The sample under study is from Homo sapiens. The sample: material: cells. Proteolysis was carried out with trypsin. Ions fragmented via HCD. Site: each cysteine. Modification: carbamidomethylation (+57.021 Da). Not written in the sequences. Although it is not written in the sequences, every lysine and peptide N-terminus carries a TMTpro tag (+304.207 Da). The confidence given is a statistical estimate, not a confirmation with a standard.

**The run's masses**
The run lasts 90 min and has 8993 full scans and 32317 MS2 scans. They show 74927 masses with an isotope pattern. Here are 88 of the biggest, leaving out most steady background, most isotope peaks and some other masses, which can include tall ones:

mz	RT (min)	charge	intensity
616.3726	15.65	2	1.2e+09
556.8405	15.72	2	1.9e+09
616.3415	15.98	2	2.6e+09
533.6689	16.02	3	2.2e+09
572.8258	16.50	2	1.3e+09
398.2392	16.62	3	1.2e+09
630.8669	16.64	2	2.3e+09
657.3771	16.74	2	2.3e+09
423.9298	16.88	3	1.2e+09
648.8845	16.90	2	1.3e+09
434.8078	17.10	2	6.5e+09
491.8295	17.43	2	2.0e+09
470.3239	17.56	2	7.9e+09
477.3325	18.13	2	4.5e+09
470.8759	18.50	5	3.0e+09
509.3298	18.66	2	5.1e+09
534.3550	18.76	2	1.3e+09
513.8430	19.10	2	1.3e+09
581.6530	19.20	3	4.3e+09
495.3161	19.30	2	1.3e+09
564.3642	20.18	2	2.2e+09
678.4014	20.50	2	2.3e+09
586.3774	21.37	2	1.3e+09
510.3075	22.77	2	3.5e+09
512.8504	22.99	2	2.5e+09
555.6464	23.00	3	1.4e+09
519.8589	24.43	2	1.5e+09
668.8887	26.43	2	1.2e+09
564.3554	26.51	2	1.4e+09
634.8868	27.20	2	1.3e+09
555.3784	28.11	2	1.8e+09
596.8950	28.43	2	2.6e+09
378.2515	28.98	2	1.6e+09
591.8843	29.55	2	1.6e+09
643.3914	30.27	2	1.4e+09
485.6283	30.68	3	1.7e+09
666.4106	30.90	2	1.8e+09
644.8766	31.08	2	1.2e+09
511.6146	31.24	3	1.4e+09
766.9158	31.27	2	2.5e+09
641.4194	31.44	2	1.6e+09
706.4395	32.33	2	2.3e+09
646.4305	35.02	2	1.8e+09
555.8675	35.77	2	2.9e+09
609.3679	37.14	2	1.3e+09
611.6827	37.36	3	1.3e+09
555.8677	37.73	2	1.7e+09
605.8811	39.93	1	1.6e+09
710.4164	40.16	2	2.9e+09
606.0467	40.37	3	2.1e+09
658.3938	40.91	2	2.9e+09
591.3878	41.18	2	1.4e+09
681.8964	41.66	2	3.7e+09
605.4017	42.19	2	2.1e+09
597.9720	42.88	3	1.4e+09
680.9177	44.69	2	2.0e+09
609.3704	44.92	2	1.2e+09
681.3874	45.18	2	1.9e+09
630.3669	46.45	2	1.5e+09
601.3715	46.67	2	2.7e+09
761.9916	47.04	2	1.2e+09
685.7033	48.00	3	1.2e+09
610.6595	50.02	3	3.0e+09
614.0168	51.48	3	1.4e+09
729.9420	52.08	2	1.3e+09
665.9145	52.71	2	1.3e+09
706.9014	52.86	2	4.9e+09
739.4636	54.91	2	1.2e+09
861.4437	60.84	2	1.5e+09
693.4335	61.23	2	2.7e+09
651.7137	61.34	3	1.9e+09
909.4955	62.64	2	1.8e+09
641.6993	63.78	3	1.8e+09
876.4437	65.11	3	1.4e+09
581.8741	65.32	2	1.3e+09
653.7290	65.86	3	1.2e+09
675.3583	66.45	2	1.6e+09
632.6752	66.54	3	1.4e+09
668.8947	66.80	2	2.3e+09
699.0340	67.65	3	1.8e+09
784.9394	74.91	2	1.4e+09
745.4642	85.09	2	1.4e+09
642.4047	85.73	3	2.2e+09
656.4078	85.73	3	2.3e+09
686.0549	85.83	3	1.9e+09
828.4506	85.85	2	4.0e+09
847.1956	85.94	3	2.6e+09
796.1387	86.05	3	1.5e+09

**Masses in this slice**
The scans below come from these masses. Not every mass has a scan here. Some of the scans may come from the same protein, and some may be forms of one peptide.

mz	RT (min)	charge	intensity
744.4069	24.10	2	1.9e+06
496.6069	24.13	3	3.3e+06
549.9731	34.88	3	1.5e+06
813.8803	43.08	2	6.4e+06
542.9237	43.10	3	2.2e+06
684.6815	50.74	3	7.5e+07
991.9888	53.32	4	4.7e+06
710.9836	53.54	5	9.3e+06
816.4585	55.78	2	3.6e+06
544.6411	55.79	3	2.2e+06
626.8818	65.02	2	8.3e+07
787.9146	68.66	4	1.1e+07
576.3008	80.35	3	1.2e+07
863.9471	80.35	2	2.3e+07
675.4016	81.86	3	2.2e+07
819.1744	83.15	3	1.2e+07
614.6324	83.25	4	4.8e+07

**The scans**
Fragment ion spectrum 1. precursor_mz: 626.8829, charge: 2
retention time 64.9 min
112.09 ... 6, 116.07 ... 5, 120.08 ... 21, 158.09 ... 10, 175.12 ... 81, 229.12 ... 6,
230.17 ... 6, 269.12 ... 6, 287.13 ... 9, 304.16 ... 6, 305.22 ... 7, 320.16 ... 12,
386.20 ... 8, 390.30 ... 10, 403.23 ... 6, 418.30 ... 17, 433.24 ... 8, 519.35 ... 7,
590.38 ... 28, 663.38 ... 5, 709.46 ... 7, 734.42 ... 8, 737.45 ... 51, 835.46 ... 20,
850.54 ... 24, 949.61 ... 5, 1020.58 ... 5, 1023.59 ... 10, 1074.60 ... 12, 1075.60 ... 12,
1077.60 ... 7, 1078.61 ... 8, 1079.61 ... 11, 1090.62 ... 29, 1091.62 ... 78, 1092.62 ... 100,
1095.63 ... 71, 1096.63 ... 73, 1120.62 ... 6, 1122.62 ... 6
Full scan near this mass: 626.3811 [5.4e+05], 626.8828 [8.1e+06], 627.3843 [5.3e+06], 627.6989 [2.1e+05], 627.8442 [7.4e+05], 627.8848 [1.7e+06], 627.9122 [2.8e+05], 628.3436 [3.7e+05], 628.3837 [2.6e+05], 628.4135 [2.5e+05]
Ranked matches: {"ITAFIVER": 0.99}
From: Complex I assembly factor ACAD9, mitochondrial (ACAD9, Q9H845)
Peak annotations: 175.12 y1, 737.45 b4, 590.38 b3, 850.54 b5, 120.08 F immonium, 835.46 y7, 418.30 b1, 320.16 TAF internal, 390.30 a1, 158.09 y1-NH3, 287.13 y2-NH3, 433.24 TAFI internal, 386.20 y3-NH3, 734.42 y6, 519.35 b2, 709.46 a4, 305.22 cleaved tag, 112.09 R-NH3 immonium, 403.23 y3, 304.16 y2, 663.38 y5, 949.61 b6

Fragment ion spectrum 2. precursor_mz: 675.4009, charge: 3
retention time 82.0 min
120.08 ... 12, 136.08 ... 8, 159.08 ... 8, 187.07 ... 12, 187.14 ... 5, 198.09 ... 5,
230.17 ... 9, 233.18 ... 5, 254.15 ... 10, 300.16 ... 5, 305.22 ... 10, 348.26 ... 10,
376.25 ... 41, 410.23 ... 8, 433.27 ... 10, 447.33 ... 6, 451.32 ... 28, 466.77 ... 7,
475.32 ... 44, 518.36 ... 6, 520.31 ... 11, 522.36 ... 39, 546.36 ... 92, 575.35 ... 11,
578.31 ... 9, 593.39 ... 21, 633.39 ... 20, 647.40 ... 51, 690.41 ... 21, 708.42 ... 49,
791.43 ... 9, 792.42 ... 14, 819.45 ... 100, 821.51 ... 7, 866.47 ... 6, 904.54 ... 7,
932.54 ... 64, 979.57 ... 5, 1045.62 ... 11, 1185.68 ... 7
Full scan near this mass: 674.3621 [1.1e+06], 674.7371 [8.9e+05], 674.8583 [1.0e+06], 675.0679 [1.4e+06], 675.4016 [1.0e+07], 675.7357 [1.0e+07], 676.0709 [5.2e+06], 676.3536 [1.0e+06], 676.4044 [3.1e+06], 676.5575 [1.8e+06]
Ranked matches: {"QSLGELIGTLN[Deamidated]AAK": 0.99}
From: Triosephosphate isomerase (TPI1, P60174)
Peak annotations: 819.45 b5, 932.54 b6, 708.42 y4, 522.36 y2, 451.32 y1, 690.41 b4, 593.39 y3, 633.39 b3, 187.07 GE internal, 520.31 b2, 1045.62 b7, 433.27 b1, 305.22 cleaved tag, 159.08 GT internal, 1185.68 b9-H2O, 821.51 y5, 904.54 y6-H2O, 979.57 y7, 300.16 LGE internal

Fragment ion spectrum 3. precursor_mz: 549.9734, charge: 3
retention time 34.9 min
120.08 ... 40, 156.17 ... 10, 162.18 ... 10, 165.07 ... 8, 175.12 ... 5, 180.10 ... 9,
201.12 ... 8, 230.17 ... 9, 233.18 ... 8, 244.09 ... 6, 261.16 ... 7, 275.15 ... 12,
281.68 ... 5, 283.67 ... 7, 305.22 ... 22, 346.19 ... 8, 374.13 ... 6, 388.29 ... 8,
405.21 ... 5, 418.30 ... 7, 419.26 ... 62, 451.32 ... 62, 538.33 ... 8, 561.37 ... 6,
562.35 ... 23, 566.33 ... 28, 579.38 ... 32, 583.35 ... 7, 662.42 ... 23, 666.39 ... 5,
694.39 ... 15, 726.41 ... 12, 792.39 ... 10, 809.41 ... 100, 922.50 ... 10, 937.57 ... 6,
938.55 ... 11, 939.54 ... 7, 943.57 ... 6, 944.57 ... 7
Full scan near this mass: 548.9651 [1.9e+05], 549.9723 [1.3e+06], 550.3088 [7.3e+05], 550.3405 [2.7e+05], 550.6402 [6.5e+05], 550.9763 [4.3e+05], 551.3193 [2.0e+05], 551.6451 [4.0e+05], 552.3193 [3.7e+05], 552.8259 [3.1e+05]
Ranked matches: {"NFQDIM[Oxidation]QK": 0.99}
From: 5-aminolevulinate synthase, non-specific, mitochondrial (ALAS1, P13196)
Peak annotations: 809.41 b4, 419.26 b1, 451.32 y1, 120.08 F immonium, 579.38 y2, 566.33 b2, 562.35 y2-NH3, 662.42 y3-CH4SO, 305.22 cleaved tag, 694.39 b3, 726.41 y3, 792.39 b4-NH3, 922.50 b5, 538.33 a2, 561.37 y2-H2O, 244.09 QD internal, 666.39 a3, 281.68 y2-NH3++

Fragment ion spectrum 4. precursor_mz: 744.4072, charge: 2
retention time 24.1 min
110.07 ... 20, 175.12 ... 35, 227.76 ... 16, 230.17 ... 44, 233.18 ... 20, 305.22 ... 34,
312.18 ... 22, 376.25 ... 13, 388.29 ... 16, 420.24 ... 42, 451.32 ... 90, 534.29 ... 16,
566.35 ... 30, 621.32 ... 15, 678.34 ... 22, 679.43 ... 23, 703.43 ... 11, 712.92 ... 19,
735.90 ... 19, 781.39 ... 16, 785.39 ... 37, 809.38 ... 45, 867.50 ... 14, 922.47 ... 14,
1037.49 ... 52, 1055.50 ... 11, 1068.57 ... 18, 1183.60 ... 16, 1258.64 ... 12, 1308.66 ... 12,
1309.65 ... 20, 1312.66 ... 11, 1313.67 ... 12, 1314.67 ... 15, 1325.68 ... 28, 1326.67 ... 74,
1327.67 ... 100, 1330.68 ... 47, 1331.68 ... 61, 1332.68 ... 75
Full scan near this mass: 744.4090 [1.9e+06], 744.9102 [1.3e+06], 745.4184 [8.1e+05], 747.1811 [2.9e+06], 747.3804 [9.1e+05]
Ranked matches: {"DNSGMIDK": 0.99}
From: Programmed cell death protein 6 (PDCD6, O75340)
Peak annotations: 451.32 y1, 1037.49 b7, 809.38 b5, 420.24 b1, 305.22 cleaved tag, 566.35 y2, 679.43 y3, 678.34 b4, 735.90 precursor-NH3++, 1068.57 y7, 534.29 b2, 781.39 a5, 621.32 b3, 922.47 b6, 867.50 y5

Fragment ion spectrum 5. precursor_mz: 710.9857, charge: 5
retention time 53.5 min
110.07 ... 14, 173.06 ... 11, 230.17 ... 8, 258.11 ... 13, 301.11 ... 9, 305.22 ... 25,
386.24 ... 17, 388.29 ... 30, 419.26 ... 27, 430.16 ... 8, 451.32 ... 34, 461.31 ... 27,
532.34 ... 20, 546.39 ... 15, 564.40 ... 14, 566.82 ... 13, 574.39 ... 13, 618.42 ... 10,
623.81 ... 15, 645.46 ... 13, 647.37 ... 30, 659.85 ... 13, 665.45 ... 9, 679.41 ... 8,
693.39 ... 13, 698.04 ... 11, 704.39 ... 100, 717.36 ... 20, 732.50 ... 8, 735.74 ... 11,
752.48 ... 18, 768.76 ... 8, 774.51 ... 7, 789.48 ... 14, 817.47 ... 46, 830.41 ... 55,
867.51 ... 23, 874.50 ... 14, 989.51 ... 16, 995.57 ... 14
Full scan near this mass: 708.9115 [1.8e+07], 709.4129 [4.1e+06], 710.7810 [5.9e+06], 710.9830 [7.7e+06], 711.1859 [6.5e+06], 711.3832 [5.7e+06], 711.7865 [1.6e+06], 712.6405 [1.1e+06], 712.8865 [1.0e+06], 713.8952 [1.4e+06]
Ranked matches: {"NIDGIGDQEVIKPEN[Deamidated]GEHQDSTLK via the M+1 peak": 0.90}
From: Putative E3 ubiquitin-protein ligase UBR7 (UBR7, Q8N806)
Peak annotations: 704.39 b4, 830.41 y12++, 817.47 b5, 451.32 y1, 647.37 b3, 419.26 b1, 305.22 cleaved tag, 867.51 y5, 717.36 y10++, 532.34 b2, 752.48 y4, 546.39 y2-H2O, 995.57 y6, 789.48 a5, 110.07 H immonium, 564.40 y2, 874.50 b6, 645.46 VIK internal, 659.85 y9++, 566.82 y7++, 258.11 QE internal, 735.74 y14+++, 173.06 DG internal, 698.04 y13+++, 301.11 GDQ internal, 665.45 y3, 430.16 GDQE internal, 768.76 y15+++, 774.51 EVIK internal

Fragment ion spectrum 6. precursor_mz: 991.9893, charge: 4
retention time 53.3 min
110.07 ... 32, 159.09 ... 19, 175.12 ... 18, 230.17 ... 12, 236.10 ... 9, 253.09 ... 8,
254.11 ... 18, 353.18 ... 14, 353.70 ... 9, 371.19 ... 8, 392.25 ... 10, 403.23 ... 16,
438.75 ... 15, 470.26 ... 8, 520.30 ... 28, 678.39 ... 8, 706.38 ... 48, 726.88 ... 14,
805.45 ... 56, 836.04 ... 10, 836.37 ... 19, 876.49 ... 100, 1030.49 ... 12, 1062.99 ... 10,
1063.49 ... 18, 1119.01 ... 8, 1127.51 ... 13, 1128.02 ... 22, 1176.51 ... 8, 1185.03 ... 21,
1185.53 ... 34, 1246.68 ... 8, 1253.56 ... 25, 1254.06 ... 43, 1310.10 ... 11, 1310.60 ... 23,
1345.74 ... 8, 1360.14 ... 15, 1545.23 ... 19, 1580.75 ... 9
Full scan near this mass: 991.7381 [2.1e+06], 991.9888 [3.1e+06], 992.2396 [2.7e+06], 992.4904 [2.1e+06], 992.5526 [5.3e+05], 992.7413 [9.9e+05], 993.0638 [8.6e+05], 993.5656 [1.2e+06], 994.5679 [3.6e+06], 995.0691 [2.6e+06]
Ranked matches: {"SQWVAPSSVVLHDEGQN[Deamidated]EEDVEKEEETER": 0.60, "SQWVAPSSVVLHDEGQ[Deamidated]NEEDVEKEEETER": 0.15}
The doubt is over which residue is modified.
From: Exosome complex exonuclease RRP44 (DIS3, Q9Y2L1), if the peptide is right
Peak annotations for the leading candidate: 876.49 b5, 805.45 b4, 706.38 b3, 1254.06 y18++, 1185.53 y17++, 110.07 H immonium, 520.30 b2, 1310.60 y19++, 1128.02 y16++, 836.37 y18+++, 159.09 W immonium, 1545.23 y24++, 1063.49 y15++, 175.12 y1, 1360.14 y20++, 726.88 y9++, 1030.49 y24+++, 392.25 b1, 1580.75 y25++, 253.09 HD internal, 1176.51 y17-H2O++, 1345.74 b10, 371.19 PSSV internal, 678.39 a3, 1119.01 y16-H2O++, 1246.68 b9, 470.26 PSSVV internal

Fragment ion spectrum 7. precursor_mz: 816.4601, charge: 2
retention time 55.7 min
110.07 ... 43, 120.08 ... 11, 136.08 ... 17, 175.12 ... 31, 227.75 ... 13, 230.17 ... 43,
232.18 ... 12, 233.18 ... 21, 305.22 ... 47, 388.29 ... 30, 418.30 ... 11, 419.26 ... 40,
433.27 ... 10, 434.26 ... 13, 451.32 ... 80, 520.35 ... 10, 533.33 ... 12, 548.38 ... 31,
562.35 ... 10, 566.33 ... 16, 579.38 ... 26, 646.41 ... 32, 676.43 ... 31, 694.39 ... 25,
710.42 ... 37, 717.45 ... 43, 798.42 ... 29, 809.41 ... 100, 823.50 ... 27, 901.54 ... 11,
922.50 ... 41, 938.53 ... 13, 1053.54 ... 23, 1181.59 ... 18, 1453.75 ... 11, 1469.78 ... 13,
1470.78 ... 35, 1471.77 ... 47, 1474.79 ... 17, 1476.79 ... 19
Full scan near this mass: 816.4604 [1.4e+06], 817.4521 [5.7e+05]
Relative to scan 3, the neutral mass is about 15.99 Da lighter. The peaks in common include scan 3's b1, b2, b3, b4, b5, y1 and y2. Moved by the same mass: that scan's y3 to 710.42.
Ranked matches: {"NFQDIMQK": 0.99}
From: 5-aminolevulinate synthase, non-specific, mitochondrial (ALAS1, P13196)
Peak annotations: 809.41 b4, 451.32 y1, 305.22 cleaved tag, 922.50 b5, 419.26 b1, 710.42 y3, 823.50 y4, 579.38 y2, 694.39 b3, 1053.54 b6, 1181.59 b7, 566.33 b2, 938.53 y5, 120.08 F immonium, 562.35 y2-NH3

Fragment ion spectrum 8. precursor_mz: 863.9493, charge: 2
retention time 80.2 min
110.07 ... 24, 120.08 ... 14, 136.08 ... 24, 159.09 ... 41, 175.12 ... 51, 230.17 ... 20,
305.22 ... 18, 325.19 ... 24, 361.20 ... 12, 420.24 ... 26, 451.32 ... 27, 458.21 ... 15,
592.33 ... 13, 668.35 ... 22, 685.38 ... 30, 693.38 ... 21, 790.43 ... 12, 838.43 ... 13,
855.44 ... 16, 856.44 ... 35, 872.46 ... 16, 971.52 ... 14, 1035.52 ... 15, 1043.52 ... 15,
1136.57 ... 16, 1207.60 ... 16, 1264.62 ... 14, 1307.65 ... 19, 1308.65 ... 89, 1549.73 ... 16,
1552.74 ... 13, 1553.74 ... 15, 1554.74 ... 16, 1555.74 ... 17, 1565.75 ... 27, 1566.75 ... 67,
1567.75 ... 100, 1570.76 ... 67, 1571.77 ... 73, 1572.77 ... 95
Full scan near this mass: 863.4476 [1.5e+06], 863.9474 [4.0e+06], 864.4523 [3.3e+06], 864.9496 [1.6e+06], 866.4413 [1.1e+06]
Ranked matches: {"DTATYWPLNWR": 0.99}
From: Putative E3 ubiquitin-protein ligase UBR7 (UBR7, Q8N806)
Peak annotations: 175.12 y1, 159.09 W immonium, 856.44 b5, 685.38 y5, 420.24 b1, 325.19 PLN internal, 136.08 Y immonium, 668.35 y5-NH3, 693.38 b4, 1307.65 y10, 305.22 cleaved tag, 855.44 precursor-NH3++, 458.21 y3-NH3, 838.43 b5-H2O, 592.33 b3, 361.20 y2

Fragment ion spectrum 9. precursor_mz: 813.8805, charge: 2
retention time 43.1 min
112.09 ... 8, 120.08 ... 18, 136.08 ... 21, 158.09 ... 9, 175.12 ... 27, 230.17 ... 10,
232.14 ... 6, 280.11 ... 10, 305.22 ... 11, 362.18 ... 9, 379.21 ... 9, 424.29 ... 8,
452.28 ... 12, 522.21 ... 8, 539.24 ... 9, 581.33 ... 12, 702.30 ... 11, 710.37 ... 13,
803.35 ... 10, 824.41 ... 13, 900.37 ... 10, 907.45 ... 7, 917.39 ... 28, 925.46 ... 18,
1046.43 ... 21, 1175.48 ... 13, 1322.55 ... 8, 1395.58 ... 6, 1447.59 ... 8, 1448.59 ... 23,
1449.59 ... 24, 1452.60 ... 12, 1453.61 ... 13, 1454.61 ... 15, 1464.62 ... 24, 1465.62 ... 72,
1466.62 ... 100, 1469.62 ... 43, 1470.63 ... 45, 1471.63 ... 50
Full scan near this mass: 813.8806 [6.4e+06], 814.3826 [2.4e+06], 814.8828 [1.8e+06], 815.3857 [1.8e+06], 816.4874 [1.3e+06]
Ranked matches: {"FEENTYCFGR": 0.99}
From: Complex I assembly factor ACAD9, mitochondrial (ACAD9, Q9H845)
Peak annotations: 917.39 y7, 175.12 y1, 136.08 Y immonium, 1046.43 y8, 925.46 b5, 120.08 F immonium, 1175.48 y9, 710.37 b3, 824.41 b4, 581.33 b2, 452.28 b1, 702.30 y5, 305.22 cleaved tag, 803.35 y6, 900.37 y7-NH3, 379.21 y3, 539.24 y4, 362.18 y3-NH3, 158.09 y1-NH3, 424.29 a1, 112.09 R-NH3 immonium, 522.21 y4-NH3, 907.45 b5-H2O, 232.14 y2

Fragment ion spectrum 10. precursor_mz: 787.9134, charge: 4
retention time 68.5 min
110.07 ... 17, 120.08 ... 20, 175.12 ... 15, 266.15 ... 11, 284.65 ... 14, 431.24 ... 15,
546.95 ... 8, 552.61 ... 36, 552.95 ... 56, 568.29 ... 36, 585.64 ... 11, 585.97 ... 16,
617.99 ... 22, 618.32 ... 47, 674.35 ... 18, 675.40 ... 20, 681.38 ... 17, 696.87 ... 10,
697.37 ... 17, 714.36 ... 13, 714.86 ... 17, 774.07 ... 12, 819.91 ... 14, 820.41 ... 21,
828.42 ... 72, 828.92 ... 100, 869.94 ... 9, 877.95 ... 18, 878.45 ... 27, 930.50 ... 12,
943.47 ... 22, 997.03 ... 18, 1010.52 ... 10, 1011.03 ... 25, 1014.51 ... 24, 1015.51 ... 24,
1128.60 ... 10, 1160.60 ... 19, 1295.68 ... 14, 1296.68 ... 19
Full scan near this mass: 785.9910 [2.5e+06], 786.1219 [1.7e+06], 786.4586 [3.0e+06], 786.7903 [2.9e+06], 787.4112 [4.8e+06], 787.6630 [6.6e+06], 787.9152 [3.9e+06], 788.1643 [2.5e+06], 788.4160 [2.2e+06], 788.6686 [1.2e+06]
Ranked matches: {"ERPQDRPEDLDVPPALADFIHQQR via the M+2 peak": 0.99}
From: Exosome complex component 10 (EXOSC10, Q01780)
Peak annotations: 828.92 b11++ isotope, 828.42 b11++, 552.95 b11+++ isotope, 618.32 b13+++ isotope, 568.29 y4, 552.61 b11+++, 878.45 b12++ isotope, 1011.03 b15++ isotope, 1015.51 y8 isotope, 1014.51 y8, 617.99 b13+++, 943.47 y7, 820.41 b11-NH3++ isotope, 120.08 F immonium, 1296.68 y11 isotope, 877.95 b12++, 681.38 y5, 110.07 H immonium, 697.37 y12++ isotope, 714.86 b9++ isotope, 585.97 b12+++ isotope, 431.24 y3, 175.12 y1, 1295.68 y11, 819.91 b11-NH3++, 284.65 y4++, 714.36 b9++, 930.50 b5, 266.15 PPA internal, 585.64 b12+++, 696.87 y12++, 1010.52 b15++

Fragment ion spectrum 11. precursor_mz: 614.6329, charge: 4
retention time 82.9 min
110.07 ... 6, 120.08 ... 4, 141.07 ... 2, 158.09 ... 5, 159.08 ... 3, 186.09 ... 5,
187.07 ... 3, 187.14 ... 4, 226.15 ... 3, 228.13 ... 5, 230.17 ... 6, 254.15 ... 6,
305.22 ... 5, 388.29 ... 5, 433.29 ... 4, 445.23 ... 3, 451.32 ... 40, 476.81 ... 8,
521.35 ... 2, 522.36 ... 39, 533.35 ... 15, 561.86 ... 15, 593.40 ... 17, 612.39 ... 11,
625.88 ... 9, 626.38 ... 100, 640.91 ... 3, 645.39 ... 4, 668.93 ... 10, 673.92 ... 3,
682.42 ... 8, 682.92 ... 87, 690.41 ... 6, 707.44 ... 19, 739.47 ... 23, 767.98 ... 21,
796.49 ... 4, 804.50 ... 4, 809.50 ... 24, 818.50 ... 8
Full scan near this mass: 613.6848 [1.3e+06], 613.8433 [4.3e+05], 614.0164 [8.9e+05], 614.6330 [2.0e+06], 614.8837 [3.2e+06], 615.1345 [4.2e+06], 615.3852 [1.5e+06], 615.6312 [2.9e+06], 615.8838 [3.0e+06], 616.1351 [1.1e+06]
Compared with scan 2, this peptide measures about 431.32 Da heavier. Shared peaks include scan 2's y1, y2 and y3.
Ranked matches: {"KQSLGELIGTLNAAK": 0.99}
From: Triosephosphate isomerase (TPI1, P60174)
Peak annotations: 626.38 b6++, 682.92 b7++, 451.32 y1, 522.36 y2, 809.50 b10-H2O++, 739.47 b8++, 767.98 b9++, 707.44 y4, 593.40 y3, 533.35 b4++, 561.86 b5++, 818.50 b10++, 476.81 b3++, 690.41 y4-NH3, 186.09 NA internal, 228.13 LN internal, 158.09 NA-CO internal, 305.22 cleaved tag, 433.29 b2++, 187.07 GE internal, 159.08 GT internal, 673.92 b7-H2O++, 141.07 GT-H2O internal

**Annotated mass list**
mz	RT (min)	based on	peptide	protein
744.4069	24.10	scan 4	DNSGMIDK	PDCD6
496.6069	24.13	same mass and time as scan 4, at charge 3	DNSGMIDK	PDCD6
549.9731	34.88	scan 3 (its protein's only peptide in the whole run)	NFQDIM[Oxidation]QK	ALAS1 (rests on one peptide)
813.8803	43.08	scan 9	FEENTYCFGR	ACAD9
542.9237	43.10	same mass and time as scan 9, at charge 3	FEENTYCFGR	ACAD9
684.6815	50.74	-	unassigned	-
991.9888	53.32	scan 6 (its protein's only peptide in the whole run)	SQWVAPSSVVLHDEGQN[Deamidated]EEDVEKEEETER (uncertain)	DIS3, if the peptide is right (rests on one peptide)
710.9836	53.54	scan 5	NIDGIGDQEVIKPEN[Deamidated]GEHQDSTLK via the M+1 peak	UBR7
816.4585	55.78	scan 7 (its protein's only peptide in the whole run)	NFQDIMQK	ALAS1 (rests on one peptide)
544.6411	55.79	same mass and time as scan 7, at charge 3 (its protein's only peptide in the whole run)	NFQDIMQK	ALAS1 (rests on one peptide)
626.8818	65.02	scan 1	ITAFIVER	ACAD9
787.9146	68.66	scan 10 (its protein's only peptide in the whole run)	ERPQDRPEDLDVPPALADFIHQQR via the M+2 peak	EXOSC10 (rests on one peptide)
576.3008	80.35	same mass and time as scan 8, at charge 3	DTATYWPLNWR	UBR7
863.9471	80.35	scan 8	DTATYWPLNWR	UBR7
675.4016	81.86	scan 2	QSLGELIGTLN[Deamidated]AAK	TPI1
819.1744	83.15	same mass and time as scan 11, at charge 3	KQSLGELIGTLNAAK	TPI1
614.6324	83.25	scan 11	KQSLGELIGTLNAAK	TPI1

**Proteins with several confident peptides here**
- Scans 1 and 9: 2 peptides of Complex I assembly factor ACAD9, mitochondrial (ACAD9, Q9H845). These scans cover residues 242-249 and 501-510 of its 621 residues.
- Scans 2 and 11: 2 peptides of Triosephosphate isomerase (TPI1, P60174). These scans cover residues 19-33 of its 249 residues.
- Scans 5 and 8: 2 peptides of Putative E3 ubiquitin-protein ligase UBR7 (UBR7, Q8N806). These scans cover residues 214-237 and 300-310 of its 425 residues.